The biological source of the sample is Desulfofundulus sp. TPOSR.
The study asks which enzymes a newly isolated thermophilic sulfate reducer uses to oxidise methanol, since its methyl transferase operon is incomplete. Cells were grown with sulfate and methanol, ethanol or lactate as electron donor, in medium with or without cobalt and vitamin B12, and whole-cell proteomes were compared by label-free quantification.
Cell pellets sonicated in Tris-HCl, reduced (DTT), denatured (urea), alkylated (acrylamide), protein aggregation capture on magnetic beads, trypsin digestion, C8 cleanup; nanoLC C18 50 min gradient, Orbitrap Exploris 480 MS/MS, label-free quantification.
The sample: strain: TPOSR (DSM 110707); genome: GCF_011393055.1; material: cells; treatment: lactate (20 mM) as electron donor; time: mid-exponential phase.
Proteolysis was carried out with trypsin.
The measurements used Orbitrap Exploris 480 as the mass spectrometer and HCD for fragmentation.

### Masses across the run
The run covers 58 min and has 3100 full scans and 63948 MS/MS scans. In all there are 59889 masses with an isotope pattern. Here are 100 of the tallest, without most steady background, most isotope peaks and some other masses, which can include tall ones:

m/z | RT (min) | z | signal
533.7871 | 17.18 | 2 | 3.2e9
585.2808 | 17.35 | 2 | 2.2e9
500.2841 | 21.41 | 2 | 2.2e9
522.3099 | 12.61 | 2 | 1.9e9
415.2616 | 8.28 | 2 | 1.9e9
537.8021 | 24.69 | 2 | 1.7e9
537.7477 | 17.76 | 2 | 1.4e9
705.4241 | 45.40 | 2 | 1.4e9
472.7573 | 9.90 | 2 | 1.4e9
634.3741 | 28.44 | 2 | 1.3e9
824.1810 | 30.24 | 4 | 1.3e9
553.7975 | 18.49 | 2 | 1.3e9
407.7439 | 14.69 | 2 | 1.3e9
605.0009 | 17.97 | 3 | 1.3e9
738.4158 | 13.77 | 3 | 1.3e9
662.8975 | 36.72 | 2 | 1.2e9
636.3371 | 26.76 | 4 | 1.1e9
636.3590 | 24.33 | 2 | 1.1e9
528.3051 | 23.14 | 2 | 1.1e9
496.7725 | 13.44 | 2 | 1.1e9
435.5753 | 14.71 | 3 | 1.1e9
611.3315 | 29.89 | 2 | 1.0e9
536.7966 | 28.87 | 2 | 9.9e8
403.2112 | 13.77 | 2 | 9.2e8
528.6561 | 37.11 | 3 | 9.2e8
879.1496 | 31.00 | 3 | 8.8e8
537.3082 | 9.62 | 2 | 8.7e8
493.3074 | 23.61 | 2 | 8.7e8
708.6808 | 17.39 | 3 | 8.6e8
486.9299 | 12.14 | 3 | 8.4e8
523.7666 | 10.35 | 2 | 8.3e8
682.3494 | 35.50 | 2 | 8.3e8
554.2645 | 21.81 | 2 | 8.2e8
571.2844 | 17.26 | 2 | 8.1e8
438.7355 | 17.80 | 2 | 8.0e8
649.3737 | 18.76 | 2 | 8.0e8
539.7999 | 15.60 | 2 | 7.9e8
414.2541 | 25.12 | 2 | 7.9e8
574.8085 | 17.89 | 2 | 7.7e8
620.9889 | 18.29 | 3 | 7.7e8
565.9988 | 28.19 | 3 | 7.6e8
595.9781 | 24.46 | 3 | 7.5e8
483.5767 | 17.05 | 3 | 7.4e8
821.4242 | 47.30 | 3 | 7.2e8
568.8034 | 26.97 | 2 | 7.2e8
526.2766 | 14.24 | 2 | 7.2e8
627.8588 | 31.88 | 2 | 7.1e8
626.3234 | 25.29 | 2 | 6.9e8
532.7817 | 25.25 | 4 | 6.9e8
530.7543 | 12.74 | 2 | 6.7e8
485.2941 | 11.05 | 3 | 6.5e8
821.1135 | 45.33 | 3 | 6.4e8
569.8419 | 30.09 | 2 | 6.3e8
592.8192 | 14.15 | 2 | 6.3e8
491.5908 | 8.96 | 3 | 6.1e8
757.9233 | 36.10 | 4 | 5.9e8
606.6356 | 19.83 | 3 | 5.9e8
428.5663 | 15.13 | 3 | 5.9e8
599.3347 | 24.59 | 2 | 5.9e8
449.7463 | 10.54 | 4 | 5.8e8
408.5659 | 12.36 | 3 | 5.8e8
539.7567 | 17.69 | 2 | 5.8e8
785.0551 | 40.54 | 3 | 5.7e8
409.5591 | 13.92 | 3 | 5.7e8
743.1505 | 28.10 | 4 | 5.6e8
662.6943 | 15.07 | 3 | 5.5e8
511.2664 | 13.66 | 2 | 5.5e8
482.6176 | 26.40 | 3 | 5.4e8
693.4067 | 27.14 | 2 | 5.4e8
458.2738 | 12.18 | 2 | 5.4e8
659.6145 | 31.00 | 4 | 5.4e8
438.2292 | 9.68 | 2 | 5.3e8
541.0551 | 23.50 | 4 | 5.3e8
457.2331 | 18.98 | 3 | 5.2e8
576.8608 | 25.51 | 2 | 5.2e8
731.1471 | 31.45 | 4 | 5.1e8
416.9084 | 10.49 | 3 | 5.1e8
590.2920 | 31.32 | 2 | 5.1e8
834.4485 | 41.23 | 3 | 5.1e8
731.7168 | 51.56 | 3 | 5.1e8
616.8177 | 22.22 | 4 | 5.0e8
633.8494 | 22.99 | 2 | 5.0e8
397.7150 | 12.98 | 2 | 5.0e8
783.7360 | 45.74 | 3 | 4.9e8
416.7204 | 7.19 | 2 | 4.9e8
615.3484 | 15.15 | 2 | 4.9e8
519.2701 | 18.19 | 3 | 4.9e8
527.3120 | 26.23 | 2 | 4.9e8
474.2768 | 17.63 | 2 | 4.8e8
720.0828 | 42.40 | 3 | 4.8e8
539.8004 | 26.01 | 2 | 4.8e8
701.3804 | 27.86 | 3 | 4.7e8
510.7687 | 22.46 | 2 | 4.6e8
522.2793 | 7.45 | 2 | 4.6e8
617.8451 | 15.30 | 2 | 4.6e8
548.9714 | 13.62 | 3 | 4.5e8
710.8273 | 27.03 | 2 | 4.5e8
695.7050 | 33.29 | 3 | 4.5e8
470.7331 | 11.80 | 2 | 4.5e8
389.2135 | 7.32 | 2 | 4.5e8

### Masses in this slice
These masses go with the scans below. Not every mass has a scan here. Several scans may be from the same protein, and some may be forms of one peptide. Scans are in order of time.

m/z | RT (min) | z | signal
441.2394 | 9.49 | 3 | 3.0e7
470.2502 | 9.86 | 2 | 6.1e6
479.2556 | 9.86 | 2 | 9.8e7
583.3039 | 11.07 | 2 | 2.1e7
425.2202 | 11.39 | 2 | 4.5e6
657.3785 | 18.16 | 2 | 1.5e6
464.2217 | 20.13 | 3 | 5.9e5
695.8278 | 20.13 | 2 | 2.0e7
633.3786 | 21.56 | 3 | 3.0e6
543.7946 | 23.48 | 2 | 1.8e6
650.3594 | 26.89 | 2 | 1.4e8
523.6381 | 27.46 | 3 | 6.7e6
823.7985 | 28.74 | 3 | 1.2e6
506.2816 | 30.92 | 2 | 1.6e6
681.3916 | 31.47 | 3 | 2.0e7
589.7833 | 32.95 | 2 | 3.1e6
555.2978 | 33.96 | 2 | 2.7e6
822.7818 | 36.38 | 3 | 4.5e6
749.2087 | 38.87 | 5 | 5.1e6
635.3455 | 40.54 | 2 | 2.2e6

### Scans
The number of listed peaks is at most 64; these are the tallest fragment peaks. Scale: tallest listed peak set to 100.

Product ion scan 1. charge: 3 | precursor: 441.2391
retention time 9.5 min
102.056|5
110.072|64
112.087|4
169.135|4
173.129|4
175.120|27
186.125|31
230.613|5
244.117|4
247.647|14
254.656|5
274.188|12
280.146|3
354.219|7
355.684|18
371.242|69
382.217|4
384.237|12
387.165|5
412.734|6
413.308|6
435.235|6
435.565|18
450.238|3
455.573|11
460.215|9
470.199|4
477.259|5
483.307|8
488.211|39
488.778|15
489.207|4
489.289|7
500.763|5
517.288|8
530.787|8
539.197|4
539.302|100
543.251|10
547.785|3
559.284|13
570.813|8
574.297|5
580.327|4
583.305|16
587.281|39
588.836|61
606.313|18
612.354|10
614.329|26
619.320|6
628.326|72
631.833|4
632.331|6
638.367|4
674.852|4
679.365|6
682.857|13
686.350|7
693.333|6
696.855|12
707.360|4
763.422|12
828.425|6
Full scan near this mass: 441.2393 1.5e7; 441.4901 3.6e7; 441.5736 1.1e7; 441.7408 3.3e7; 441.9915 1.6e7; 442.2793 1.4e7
Peptide call: RAGVVESEYRR
Reliability: 99%
Assignments:
- Imm-E, 102.056
- Imm-R-NH3, 112.087
- y1, 175.120
- y3^2+, 247.647
- y5^2+, 355.684
- b4, 384.237
- prec-H2O^3+, 435.235
- prec-NH3^3+, 435.565
- y3-NH3, 477.259
- b5, 483.307
- y9^2+, 547.785
- b10^2+, 574.297
- y10^2+, 583.305
- b6, 612.354
- y5-NH3, 693.333
- b8, 828.425
Probably mixed in: DRDTVVTGRPTGHPVR (4+, m/z 441.49): y2 274.188, y3 371.242, b3 387.165, b4 488.211, b5 587.281, b6 686.350, y7 763.422

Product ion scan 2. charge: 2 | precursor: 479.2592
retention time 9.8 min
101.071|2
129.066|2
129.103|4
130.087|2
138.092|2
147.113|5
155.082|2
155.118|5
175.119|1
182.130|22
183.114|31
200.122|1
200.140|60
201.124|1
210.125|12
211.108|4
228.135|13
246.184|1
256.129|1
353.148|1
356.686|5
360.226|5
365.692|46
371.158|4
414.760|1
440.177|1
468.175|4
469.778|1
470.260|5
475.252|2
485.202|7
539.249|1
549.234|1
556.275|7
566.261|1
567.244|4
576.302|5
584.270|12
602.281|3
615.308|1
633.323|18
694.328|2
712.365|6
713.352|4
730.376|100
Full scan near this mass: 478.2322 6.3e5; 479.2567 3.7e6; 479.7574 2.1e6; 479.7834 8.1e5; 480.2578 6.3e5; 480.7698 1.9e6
Peptide call: QVPGTDNVK
Reliability: 90%
Assignments:
- a1, 101.071
- y1-H2O, 129.103
- y1-NH3, 130.087
- y1, 147.113
- internal PG, 155.082
- a2, 200.140
- b2-H2O, 210.125
- b2-NH3, 211.108
- b2, 228.135
- y2, 246.184
- internal PGT, 256.129
- y7-H2O^2+, 356.686
- y3, 360.226
- y7^2+, 365.692
- internal PGTD, 371.158
- y4, 475.252
- internal PGTDN, 485.202
- y5, 576.302
- internal PGTDNV, 584.270
- y6-H2O, 615.308
- y6, 633.323
- y7-H2O, 712.365
- y7-NH3, 713.352
- y7, 730.376

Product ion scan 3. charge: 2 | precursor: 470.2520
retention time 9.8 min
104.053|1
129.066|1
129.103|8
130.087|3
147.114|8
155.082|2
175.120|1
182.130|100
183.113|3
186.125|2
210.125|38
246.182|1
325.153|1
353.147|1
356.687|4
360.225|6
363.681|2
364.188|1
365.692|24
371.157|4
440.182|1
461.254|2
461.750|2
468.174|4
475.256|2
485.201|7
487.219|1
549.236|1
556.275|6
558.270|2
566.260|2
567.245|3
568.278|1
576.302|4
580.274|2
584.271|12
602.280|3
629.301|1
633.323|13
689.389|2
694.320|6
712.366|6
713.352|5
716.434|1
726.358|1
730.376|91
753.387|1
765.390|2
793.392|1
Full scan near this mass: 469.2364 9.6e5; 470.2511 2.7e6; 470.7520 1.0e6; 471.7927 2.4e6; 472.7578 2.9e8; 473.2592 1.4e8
Peptide call: not identified

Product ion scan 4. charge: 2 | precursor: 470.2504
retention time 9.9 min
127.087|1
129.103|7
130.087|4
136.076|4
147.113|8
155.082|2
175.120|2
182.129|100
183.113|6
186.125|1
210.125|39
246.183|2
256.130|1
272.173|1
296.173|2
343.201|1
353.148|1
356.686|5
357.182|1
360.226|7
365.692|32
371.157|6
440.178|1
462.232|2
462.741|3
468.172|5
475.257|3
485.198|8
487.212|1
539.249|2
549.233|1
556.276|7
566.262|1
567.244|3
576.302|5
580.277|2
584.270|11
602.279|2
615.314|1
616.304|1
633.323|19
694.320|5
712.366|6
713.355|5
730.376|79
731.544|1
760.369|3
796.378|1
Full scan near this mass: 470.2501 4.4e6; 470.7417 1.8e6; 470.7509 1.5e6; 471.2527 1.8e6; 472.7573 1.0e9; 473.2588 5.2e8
Peptide call: unidentified

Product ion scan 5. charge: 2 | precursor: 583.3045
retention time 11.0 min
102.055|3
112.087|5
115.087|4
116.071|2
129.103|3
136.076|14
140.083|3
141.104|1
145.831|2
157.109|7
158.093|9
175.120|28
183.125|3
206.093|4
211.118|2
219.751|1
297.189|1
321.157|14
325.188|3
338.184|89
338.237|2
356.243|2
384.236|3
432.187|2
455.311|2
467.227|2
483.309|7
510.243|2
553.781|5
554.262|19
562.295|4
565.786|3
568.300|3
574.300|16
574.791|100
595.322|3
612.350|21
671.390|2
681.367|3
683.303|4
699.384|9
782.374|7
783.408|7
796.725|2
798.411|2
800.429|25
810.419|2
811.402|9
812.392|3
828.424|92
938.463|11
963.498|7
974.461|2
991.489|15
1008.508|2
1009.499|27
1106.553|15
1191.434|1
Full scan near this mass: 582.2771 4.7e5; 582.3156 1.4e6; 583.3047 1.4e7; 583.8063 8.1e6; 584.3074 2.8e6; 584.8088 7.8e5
Relative to scan 1, the neutral mass is about 156.10 Da lighter. Recurring here: that scan's b4, b5, b6, b8 and y1.
Peptide call: RAGVVESEYR
Reliability: 99%
Assignments:
- Imm-E, 102.055
- Imm-R-NH3, 112.087
- Imm-Y, 136.076
- y1-H2O, 157.109
- y1-NH3, 158.093
- y1, 175.120
- b2-NH3, 211.118
- y2-NH3, 321.157
- y2, 338.184
- a4, 356.243
- b4, 384.236
- a5, 455.311
- y3, 467.227
- b5, 483.309
- y4, 554.262
- prec-H2O^2+, 574.300
- prec-NH3^2+, 574.791
- b6-NH3, 595.322
- b6, 612.350
- a7, 671.390
- b7-H2O, 681.367
- y5, 683.303
- b7, 699.384
- y6, 782.374
- a8, 800.429
- b8-H2O, 810.419
- b8-NH3, 811.402
- b8, 828.424
- y8, 938.463
- a9, 963.498
- b9-NH3, 974.461
- b9, 991.489
- y9, 1009.499

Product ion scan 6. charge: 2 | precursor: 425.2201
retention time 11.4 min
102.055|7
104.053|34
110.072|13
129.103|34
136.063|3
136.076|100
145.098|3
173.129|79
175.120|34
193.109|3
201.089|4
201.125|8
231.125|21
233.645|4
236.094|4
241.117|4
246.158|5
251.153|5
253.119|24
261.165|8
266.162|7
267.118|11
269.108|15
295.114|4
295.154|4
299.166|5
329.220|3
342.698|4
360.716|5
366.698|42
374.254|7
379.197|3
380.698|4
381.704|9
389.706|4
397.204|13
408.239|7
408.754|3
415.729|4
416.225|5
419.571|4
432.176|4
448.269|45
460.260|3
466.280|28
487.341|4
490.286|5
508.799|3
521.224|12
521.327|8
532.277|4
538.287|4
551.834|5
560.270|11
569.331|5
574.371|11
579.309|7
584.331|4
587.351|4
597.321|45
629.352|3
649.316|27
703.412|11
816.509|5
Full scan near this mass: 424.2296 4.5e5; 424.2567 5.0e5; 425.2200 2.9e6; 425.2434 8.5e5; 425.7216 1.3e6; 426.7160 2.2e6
Peptide call: SLKHMYA
Reliability: 98%
Assignments:
- Imm-M, 104.053
- Imm-H, 110.072
- Imm-Y, 136.076
- a2, 173.129
- b2, 201.125
- b4^2+, 233.645
- y2, 253.119
- internal KH, 266.162
- internal MY-CO, 267.118
- internal HM, 269.108
- internal MY, 295.114
- b5^2+, 299.166
- b3, 329.220
- b6^2+, 380.698
- y6^2+, 381.704
- internal KHM, 397.204
- internal HMY, 432.176
- b4-H2O, 448.269
- b4, 466.280
- y4, 521.224
- internal KHMY, 560.270
- a5, 569.331
- b5-H2O, 579.309
- b5, 597.321
- y5, 649.316

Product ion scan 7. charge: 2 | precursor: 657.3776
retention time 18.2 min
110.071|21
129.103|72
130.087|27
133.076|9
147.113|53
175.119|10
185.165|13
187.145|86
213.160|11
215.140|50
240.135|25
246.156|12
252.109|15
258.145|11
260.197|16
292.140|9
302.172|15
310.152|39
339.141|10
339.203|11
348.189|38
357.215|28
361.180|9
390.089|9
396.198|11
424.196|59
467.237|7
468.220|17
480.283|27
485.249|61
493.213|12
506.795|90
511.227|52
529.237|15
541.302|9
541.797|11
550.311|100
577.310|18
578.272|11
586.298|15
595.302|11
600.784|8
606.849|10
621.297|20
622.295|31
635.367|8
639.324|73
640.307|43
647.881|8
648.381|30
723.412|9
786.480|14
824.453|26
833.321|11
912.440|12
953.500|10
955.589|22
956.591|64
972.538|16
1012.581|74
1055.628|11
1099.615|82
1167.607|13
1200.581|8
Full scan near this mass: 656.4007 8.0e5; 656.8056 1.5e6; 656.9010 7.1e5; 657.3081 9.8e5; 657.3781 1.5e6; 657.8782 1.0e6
Peptide call: TLSPELREQLK
Reliability: 99%
Assignments:
- y1-H2O, 129.103
- y1-NH3, 130.087
- y1, 147.113
- a2, 187.145
- b2, 215.140
- y2, 260.197
- b3, 302.172
- y8^2+, 506.795
- y9-H2O^2+, 541.302
- y9-NH3^2+, 541.797
- y9^2+, 550.311
- y10^2+, 606.849
- y6, 786.480
- y8, 1012.581
- y9, 1099.615

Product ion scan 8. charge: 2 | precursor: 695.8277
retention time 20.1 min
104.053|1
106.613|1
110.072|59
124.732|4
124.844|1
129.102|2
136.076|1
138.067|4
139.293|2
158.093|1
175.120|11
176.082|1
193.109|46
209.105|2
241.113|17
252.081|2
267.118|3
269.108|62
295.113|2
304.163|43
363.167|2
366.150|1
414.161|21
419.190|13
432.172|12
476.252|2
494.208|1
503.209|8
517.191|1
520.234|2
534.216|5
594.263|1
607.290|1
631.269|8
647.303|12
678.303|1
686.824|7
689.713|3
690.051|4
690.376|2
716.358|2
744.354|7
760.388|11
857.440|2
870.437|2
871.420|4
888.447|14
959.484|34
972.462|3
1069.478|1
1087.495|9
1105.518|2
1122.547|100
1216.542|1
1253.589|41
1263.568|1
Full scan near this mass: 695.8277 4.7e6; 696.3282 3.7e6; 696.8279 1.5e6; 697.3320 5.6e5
Peptide call: HMYAQIIDDER
Reliability: 99%
Assignments:
- Imm-M, 104.053
- Imm-H, 110.072
- Imm-Y, 136.076
- y1-NH3, 158.093
- y1, 175.120
- a2, 241.113
- internal MY-CO, 267.118
- b2, 269.108
- internal MY, 295.113
- y2, 304.163
- internal YAQ, 363.167
- internal MYA, 366.150
- b3-H2O, 414.161
- y3, 419.190
- b3, 432.172
- internal YAQI, 476.252
- internal MYAQ, 494.208
- b4, 503.209
- y4-NH3, 517.191
- y4, 534.216
- b5, 631.269
- y5, 647.303
- prec-H2O^2+, 686.824
- a6, 716.358
- b6, 744.354
- y6, 760.388
- b7, 857.440
- y7-H2O, 870.437
- y7-NH3, 871.420
- y7, 888.447
- y8, 959.484
- b8, 972.462
- b9-H2O, 1069.478
- b9, 1087.495
- y9-NH3, 1105.518
- y9, 1122.547
- b10, 1216.542
- y10, 1253.589

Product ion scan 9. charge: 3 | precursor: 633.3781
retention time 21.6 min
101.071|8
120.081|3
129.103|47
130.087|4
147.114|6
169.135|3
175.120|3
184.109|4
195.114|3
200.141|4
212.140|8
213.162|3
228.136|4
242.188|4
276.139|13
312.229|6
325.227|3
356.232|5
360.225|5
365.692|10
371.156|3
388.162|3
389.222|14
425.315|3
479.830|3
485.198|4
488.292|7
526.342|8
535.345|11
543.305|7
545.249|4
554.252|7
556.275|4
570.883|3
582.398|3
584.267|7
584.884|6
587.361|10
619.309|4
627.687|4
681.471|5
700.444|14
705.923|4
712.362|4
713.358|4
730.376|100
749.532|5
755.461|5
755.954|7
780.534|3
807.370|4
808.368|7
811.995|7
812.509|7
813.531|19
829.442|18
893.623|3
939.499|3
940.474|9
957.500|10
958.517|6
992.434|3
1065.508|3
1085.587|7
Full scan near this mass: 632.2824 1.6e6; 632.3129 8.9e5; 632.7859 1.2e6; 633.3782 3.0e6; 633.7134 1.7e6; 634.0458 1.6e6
Peptide call: MRIVVLVKQVPGTDNVK selected as M+2
Reliability: 90%
Assignments:
- Imm-Q, 101.071
- y1-H2O, 129.103
- y1-NH3, 130.087
- y1, 147.114
- internal IVV, 312.229
- internal VKQ, 356.232
- y3, 360.225
- y7^2+, 365.692
- internal PGTD, 371.156
- internal IVVL, 425.315
- internal PGTDN, 485.198
- y10^2+, 543.305
- internal PGTDNV, 584.267
- y7-H2O, 712.362
- y7-NH3, 713.358
- y7, 730.376
- y8, 829.442
- y9-H2O, 939.499
- y9-NH3, 940.474
- y9, 957.500
- y10, 1085.587

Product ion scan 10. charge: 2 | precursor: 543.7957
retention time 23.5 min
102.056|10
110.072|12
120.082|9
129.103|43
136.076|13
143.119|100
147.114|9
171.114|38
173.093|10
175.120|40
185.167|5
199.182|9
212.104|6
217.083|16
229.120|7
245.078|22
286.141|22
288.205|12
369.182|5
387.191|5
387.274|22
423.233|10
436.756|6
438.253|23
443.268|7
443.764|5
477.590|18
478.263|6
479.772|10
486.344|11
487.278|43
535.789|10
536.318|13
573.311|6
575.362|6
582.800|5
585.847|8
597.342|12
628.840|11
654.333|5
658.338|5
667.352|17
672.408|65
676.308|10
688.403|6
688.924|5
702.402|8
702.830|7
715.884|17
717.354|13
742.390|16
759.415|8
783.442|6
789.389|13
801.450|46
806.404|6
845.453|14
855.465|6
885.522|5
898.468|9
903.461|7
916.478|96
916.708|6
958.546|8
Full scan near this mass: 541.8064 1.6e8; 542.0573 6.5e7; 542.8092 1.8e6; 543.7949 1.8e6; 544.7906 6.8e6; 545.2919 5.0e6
Peptide call: GLDEEGVVLR
Reliability: 99%
Assignments:
- Imm-E, 102.056
- a2, 143.119
- b2, 171.114
- y1, 175.120
- internal DE-CO, 217.083
- internal LD, 229.120
- internal DE, 245.078
- b3, 286.141
- y2, 288.205
- y3, 387.274
- y4, 486.344
- y6, 672.408
- y7-H2O, 783.442
- y7, 801.450
- y8-H2O, 898.468
- y8, 916.478

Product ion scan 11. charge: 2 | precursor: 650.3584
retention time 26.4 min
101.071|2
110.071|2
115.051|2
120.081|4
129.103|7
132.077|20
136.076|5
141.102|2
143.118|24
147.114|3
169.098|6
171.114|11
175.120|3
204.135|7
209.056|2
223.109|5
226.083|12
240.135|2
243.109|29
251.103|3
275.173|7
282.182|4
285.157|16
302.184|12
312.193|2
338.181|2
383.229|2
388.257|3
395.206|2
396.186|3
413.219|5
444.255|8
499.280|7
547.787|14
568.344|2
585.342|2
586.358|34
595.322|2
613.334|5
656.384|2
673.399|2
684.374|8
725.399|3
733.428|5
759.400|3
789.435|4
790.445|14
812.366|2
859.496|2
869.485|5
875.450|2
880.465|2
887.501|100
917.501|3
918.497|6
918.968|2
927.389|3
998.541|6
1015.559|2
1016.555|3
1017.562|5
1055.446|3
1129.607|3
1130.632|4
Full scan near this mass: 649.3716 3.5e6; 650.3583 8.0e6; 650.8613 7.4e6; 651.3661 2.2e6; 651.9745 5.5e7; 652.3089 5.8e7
Peptide call: GINQPGFPTLAGK
Reliability: 99%
Assignments:
- Imm-Q, 101.071
- Imm-F, 120.081
- y1-H2O, 129.103
- a2, 143.118
- y1, 147.114
- b2, 171.114
- y2, 204.135
- internal NQ, 243.109
- y3, 275.173
- b3, 285.157
- internal PTL, 312.193
- internal PTLA, 383.229
- y4, 388.257
- b4-H2O, 395.206
- b4-NH3, 396.186
- b4, 413.219
- y9^2+, 444.255
- y10-H2O^2+, 499.280
- y6-H2O, 568.344
- y6, 586.358
- y12-NH3^2+, 613.334
- y7, 733.428
- y8, 790.445
- y9-H2O, 869.485
- y9, 887.501
- y10-NH3, 998.541
- y10, 1015.559
- y10 isotope, 1016.555
- y11, 1129.607

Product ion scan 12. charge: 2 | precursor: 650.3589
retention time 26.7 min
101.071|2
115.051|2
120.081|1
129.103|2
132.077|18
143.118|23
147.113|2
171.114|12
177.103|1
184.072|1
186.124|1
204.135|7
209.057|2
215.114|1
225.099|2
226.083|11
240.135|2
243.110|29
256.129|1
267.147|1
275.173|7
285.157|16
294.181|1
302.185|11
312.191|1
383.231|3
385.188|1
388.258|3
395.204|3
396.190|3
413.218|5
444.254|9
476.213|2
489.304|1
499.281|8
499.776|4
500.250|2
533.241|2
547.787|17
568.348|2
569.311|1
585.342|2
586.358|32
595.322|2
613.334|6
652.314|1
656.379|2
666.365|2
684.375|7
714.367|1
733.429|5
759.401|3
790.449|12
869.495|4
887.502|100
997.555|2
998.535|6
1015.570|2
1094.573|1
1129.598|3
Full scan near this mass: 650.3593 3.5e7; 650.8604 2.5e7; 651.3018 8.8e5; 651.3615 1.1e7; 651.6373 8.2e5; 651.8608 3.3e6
The same precursor as scan 11 and at about the same time. Shared peaks include scan 11's y4, y6, y7, y8, y9, y9^2+, y10 and y11.
Peptide call: GINQPGFPTLAGK
Reliability: 99%
Assignments:
- Imm-Q, 101.071
- Imm-F, 120.081
- y1-H2O, 129.103
- a2, 143.118
- y1, 147.113
- b2, 171.114
- y2-H2O, 186.124
- y2, 204.135
- internal NQ-CO, 215.114
- internal NQ, 243.110
- b3-H2O, 267.147
- y3, 275.173
- b3, 285.157
- internal PTL-H2O, 294.181
- internal PTL, 312.191
- internal PTLA, 383.231
- y4, 388.258
- b4-H2O, 395.204
- b4-NH3, 396.190
- b4, 413.218
- y9^2+, 444.254
- y5, 489.304
- y10-H2O^2+, 499.281
- y10-NH3^2+, 499.776
- internal PGFPT, 500.250
- y6-H2O, 568.348
- y6, 586.358
- y12-NH3^2+, 613.334
- b7, 714.367
- y7, 733.429
- y8, 790.449
- y9-H2O, 869.495
- y9, 887.502
- y10-H2O, 997.555
- y10-NH3, 998.535
- y10, 1015.570
- y11, 1129.598

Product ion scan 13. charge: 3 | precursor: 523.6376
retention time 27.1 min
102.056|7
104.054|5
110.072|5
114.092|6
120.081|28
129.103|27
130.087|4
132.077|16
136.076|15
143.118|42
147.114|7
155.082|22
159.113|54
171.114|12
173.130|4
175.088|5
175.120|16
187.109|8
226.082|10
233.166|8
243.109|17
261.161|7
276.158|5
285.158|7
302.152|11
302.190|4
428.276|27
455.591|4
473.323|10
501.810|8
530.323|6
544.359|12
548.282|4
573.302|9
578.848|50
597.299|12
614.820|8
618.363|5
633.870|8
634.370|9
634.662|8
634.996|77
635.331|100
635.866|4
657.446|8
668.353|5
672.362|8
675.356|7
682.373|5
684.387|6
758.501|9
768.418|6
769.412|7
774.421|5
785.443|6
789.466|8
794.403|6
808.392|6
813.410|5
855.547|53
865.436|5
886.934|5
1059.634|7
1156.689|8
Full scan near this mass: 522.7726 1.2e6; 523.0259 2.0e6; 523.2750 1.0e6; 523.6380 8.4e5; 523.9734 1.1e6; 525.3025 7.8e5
Against scan 12, the neutral mass is about 269.19 Da heavier. Recurring here: that scan's b2 and b3. Moved by the same mass: that scan's y2 to 473.323 (y4 here), y3 to 544.359 (y5 here), y4 to 657.446 (y6 here), y6 to 855.547 (y8 here), y8 to 1059.634 (y10 here).
Peptide call: GINQPGFPTLAGKLR
Reliability: 99%
Assignments:
- Imm-F, 120.081
- a2, 143.118
- b2, 171.114
- y1, 175.120
- b3, 285.158
- internal PGF, 302.152
- y8^2+, 428.276
- y4, 473.323
- y9^2+, 501.810
- y10^2+, 530.323
- y5, 544.359
- y11^2+, 578.848
- y12-H2O^2+, 633.870
- y12-NH3^2+, 634.370
- y6, 657.446
- y8, 855.547
- y10, 1059.634
- y11, 1156.689

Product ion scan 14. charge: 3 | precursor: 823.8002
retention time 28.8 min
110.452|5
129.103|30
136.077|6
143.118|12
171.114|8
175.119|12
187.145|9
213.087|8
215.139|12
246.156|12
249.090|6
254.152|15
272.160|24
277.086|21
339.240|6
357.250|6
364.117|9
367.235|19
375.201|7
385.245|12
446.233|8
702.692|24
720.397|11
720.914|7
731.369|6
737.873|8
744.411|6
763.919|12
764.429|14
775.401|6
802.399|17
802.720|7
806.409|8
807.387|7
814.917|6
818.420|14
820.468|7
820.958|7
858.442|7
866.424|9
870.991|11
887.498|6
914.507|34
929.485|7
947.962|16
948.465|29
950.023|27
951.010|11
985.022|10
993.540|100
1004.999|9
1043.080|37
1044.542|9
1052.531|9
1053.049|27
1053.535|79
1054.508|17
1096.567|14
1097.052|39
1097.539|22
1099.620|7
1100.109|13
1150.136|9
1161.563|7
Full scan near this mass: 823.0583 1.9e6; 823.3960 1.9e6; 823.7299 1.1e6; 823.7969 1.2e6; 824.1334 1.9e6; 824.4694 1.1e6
Peptide call: GITLVSASTLSPELREQLKAGGNK
Reliability: 99%
Assignments:
- y1-H2O, 129.103
- a2, 143.118
- b2, 171.114
- b3-H2O, 254.152
- b3, 272.160
- a4, 357.250
- b4-H2O, 367.235
- y4, 375.201
- b4, 385.245
- y5, 446.233
- y13^2+, 720.397
- y14^2+, 763.919
- y15^2+, 820.468
- y16^2+, 870.991
- y17^2+, 914.507
- y18^2+, 950.023
- y19-NH3^2+, 985.022
- y19^2+, 993.540
- y20^2+, 1043.080
- y21^2+, 1099.620
- y22^2+, 1150.136

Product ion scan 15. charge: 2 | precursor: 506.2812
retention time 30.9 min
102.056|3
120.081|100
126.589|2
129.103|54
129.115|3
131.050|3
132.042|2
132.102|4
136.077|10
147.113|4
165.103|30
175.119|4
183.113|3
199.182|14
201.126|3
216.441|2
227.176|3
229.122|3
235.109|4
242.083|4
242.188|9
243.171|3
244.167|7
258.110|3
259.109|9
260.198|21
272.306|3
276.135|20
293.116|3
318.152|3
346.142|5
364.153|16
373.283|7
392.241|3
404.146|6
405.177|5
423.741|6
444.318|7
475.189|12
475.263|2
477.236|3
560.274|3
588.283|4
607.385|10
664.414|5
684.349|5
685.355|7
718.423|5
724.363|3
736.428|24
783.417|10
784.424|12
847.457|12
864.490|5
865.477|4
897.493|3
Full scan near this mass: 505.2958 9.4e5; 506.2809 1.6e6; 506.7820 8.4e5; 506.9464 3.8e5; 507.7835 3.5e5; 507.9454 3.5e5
Peptide call: FQEYALKL
Reliability: 99%
Assignments:
- Imm-E, 102.056
- Imm-F, 120.081
- y1, 132.102
- Imm-Y, 136.077
- internal YA, 235.109
- y2-H2O, 242.188
- y2-NH3, 243.171
- internal QE, 258.110
- b2-NH3, 259.109
- y2, 260.198
- b2, 276.135
- internal EY, 293.116
- internal EYA-H2O, 346.142
- internal EYA, 364.153
- y3, 373.283
- b3, 405.177
- y7-H2O^2+, 423.741
- y4, 444.318
- internal EYAL, 477.236
- y5, 607.385
- y6-H2O, 718.423
- y6, 736.428
- y7-NH3, 847.457
- y7, 864.490

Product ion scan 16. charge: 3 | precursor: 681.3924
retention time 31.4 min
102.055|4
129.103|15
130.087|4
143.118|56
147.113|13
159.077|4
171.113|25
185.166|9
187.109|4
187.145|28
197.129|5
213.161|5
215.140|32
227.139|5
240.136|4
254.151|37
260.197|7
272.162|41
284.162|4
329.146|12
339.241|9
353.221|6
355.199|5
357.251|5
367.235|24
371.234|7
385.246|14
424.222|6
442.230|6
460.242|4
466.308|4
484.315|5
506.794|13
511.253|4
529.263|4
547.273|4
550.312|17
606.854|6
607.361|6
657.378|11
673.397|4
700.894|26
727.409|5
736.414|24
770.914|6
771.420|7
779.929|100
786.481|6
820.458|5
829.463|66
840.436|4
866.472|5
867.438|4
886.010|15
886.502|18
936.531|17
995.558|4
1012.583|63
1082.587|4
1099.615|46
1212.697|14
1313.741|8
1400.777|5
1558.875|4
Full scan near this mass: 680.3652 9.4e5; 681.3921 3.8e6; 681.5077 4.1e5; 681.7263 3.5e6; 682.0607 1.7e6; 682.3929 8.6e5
Relative to scan 14, the neutral mass is about 427.22 Da lighter. Recurring here: scan 14's b2, b3 and b4. Moved by the same mass, divided by the ion's charge: that scan's y13^2+ to 506.794 (y8^2+ here), y14^2+ to 550.312 (y9^2+ here), y15^2+ to 606.854 (y10^2+ here), y16^2+ to 657.378 (y11^2+ here), y17^2+ to 700.894 (y12^2+ here).
Peptide call: GITLVSASTLSPELREQLK
Reliability: 99%
Assignments:
- Imm-E, 102.055
- y1-H2O, 129.103
- y1-NH3, 130.087
- a2, 143.118
- y1, 147.113
- internal SA, 159.077
- b2, 171.113
- internal LV-CO, 185.166
- internal VS, 187.109
- internal IT-CO, 187.145
- internal IT-H2O, 197.129
- internal LV, 213.161
- internal IT, 215.140
- b3-H2O, 254.151
- y2, 260.197
- b3, 272.162
- a4, 357.251
- b4-H2O, 367.235
- y3-NH3, 371.234
- b4, 385.246
- b5-H2O, 466.308
- b5, 484.315
- y8^2+, 506.794
- y9^2+, 550.312
- y10^2+, 606.854
- y10^2+ isotope, 607.361
- y11^2+, 657.378
- y5, 673.397
- y12^2+, 700.894
- y13-H2O^2+, 727.409
- y13^2+, 736.414
- y14-NH3^2+, 771.420
- y14^2+, 779.929
- y6, 786.481
- y15-H2O^2+, 820.458
- y15^2+, 829.463
- y16^2+, 886.010
- y17^2+, 936.531
- y8-NH3, 995.558
- y8, 1012.583
- y9-NH3, 1082.587
- y9, 1099.615
- y10, 1212.697
- y11, 1313.741
- y12, 1400.777

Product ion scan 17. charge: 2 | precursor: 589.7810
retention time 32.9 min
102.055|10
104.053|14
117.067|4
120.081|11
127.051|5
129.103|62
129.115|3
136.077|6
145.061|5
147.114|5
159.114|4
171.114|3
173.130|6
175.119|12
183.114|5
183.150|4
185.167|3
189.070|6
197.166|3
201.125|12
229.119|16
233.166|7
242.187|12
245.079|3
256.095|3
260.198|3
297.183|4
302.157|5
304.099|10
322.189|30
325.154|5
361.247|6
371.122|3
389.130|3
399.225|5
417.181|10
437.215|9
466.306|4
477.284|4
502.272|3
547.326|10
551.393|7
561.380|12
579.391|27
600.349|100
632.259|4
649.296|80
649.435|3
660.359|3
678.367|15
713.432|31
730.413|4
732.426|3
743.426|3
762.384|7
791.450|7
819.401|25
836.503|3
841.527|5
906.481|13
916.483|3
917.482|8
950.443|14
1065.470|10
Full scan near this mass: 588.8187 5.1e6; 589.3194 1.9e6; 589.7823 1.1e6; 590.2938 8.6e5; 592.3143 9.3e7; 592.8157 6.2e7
Peptide call: LDMGLPDDFR
Reliability: 99%
Assignments:
- Imm-M, 104.053
- Imm-F, 120.081
- Imm-R, 129.115
- y1, 175.119
- a2, 201.125
- b2, 229.119
- internal DMG, 304.099
- y2, 322.189
- y5^2+, 325.154
- b4, 417.181
- y3, 437.215
- y5, 649.296
- y6, 762.384
- y7, 819.401
- y8, 950.443
- y9, 1065.470

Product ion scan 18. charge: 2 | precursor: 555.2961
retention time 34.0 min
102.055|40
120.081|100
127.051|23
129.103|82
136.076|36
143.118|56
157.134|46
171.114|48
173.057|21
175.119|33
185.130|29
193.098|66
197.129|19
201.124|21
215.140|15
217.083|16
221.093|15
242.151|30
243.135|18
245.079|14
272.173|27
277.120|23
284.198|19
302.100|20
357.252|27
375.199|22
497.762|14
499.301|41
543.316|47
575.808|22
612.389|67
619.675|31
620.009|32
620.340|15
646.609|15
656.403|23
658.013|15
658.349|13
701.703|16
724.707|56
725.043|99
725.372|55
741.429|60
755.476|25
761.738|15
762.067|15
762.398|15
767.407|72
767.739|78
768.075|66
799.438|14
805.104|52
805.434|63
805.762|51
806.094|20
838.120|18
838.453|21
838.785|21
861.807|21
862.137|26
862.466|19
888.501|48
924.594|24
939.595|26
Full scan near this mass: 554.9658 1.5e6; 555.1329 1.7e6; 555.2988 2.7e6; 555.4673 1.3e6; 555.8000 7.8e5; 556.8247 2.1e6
Peptide call: GYFEINLPR selected as M+1
Reliability: 99%
Assignments:
- Imm-E, 102.055
- Imm-F, 120.081
- Imm-Y, 136.076
- y1, 175.119
- a2, 193.098
- b2, 221.093
- y2, 272.173
- y4, 499.301
- y5, 612.389
- y6, 741.429
- y7, 888.501

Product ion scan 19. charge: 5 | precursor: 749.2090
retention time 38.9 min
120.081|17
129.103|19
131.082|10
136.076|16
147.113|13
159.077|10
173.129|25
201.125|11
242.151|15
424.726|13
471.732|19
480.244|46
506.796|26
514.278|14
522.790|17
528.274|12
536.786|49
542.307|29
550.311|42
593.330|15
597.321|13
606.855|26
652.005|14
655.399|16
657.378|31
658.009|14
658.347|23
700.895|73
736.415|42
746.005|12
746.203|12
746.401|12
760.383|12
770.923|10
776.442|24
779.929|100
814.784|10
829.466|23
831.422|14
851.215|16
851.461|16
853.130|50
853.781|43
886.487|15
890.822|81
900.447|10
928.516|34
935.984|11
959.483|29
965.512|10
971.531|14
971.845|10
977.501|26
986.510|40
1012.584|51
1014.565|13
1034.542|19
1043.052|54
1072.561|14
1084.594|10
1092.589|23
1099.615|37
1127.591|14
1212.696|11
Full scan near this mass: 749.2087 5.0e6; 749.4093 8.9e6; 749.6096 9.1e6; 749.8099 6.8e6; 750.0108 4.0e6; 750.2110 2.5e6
Compared with scan 16, this peptide measures about 1699.85 Da heavier. The peaks in common include scan 16's y9^2+, y10, y10^2+, y11^2+, y12^2+, y13^2+, y14^2+ and y15^2+.
Peptide call: SLKHMYAQIIDDERGITLVSASTLSPELREQLK
Reliability: 99%
Assignments:
- y1-H2O, 129.103
- internal SA-CO, 131.082
- Imm-Y, 136.076
- y1, 147.113
- internal SA, 159.077
- a2, 173.129
- b2, 201.125
- internal QI, 242.151
- b8-NH3^2+, 471.732
- b8^2+, 480.244
- y8^2+, 506.796
- b9-NH3^2+, 528.274
- b9^2+, 536.786
- y9^2+, 550.311
- b10^2+, 593.330
- b5, 597.321
- y10^2+, 606.855
- y5-H2O, 655.399
- y11^2+, 657.378
- b17^3+, 658.009
- b17^3+ isotope, 658.347
- y12^2+, 700.895
- y13^2+, 736.415
- b6, 760.383
- y14-H2O^2+, 770.923
- y21^3+, 776.442
- y14^2+, 779.929
- y22^3+, 814.784
- y15^2+, 829.466
- b7, 831.422
- y23^3+, 853.130
- y24^3+, 890.822
- y25^3+, 928.516
- b16^2+, 935.984
- b8, 959.483
- b17-H2O^2+, 977.501
- b17^2+, 986.510
- y8, 1012.584
- b18-NH3^2+, 1034.542
- b18^2+, 1043.052
- b9, 1072.561
- b19^2+, 1092.589
- y9, 1099.615
- b20-NH3^2+, 1127.591
- y10, 1212.696

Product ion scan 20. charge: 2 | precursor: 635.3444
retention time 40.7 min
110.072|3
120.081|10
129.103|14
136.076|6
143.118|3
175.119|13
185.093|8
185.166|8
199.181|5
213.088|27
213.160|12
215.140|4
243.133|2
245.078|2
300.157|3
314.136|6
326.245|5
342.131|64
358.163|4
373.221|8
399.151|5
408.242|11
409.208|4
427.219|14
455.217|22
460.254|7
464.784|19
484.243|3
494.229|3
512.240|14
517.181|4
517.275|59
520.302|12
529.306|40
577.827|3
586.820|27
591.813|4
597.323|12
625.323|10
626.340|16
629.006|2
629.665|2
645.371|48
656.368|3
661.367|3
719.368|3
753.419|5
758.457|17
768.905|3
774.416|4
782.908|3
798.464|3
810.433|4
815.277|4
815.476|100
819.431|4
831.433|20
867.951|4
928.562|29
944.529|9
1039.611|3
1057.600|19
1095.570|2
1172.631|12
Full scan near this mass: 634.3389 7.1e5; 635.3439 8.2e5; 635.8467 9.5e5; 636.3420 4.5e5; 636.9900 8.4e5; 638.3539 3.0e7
Peptide call: PEEVGLKGSPTR
Reliability: 99%
Assignments:
- y1, 175.119
- internal SP, 185.093
- internal EEV, 358.163
- y3, 373.221
- y8^2+, 408.242
- a4, 427.219
- b4, 455.217
- y4, 460.254
- a5, 484.243
- b5-H2O, 494.229
- b5, 512.240
- y5, 517.275
- y11^2+, 586.820
- a6, 597.323
- b6, 625.323
- prec-H2O^2+, 626.340
- y6, 645.371
- b7, 753.419
- y7, 758.457
- b8, 810.433
- y8, 815.476
- b11, 1095.570
- y11, 1172.631

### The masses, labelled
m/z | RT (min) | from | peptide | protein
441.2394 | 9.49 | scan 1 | RAGVVESEYRR | CRISPR-associated protein TM1802 (Cas_TM1802) (A0A1M6MEN3)
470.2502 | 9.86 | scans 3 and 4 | not assigned | -
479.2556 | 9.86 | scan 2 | QVPGTDNVK | Electron transfer flavoprotein small subunit (A0A6N7IS37)
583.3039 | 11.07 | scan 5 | RAGVVESEYR | CRISPR-associated protein TM1802 (Cas_TM1802) (A0A1M6MEN3)
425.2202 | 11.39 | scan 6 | SLKHMYA | rplR
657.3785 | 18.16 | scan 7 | TLSPELREQLK | rplR
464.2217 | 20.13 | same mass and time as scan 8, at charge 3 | HMYAQIIDDER | rplR
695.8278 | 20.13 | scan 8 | HMYAQIIDDER | rplR
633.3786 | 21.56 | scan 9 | MRIVVLVKQVPGTDNVK selected as M+2 | Electron transfer flavoprotein small subunit (A0A6N7IS37)
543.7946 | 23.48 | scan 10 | GLDEEGVVLR | S-layer homology domain-containing protein (A0A1M6HQC9)
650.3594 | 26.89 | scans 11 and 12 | GINQPGFPTLAGK | Electron transfer flavoprotein small subunit (A0A6N7IS37)
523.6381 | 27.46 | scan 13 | GINQPGFPTLAGKLR | Electron transfer flavoprotein small subunit (A0A6N7IS37)
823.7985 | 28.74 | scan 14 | GITLVSASTLSPELREQLKAGGNK | rplR
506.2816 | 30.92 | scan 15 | FQEYALKL | CRISPR-associated protein TM1802 (Cas_TM1802) (A0A1M6MEN3)
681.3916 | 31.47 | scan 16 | GITLVSASTLSPELREQLK | rplR
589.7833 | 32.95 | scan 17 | LDMGLPDDFR | CRISPR-associated protein TM1802 (Cas_TM1802) (A0A1M6MEN3)
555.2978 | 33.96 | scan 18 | GYFEINLPR selected as M+1 | S-layer homology domain-containing protein (A0A1M6HQC9)
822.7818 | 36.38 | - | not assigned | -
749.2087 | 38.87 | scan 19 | SLKHMYAQIIDDERGITLVSASTLSPELREQLK | rplR
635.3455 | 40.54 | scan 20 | PEEVGLKGSPTR | Electron transfer flavoprotein small subunit (A0A6N7IS37)

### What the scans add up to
- Scans 1, 5, 15 and 17: 4 peptides of CRISPR-associated protein TM1802 (Cas_TM1802) (SAMN02745219_03415, A0A1M6MEN3, Desulfofundulus thermosubterraneus). These scans cover residues 636-652 and 654-664 of its 694 residues.
- Scans 2, 9, 11, 12, 13 and 20: 5 peptides of Electron transfer flavoprotein small subunit (GFC01_11555, A0A6N7IS37, Desulfofundulus thermobenzoicus). These scans cover residues 1-17, 181-195 and 213-224 of its 262 residues.
- Scans 6, 7, 8, 14, 16 and 19: 6 peptides of Large ribosomal subunit protein uL18 (rplR, A0A1M6G9C2, Desulfofundulus thermosubterraneus). These scans cover residues 36-73 of its 122 residues.
- Scans 10 and 18: 2 peptides of S-layer homology domain-containing protein (SAMN02745219_02076, A0A1M6HQC9, Desulfofundulus thermosubterraneus). These scans cover residues 199-208 and 1179-1187 of its 1443 residues.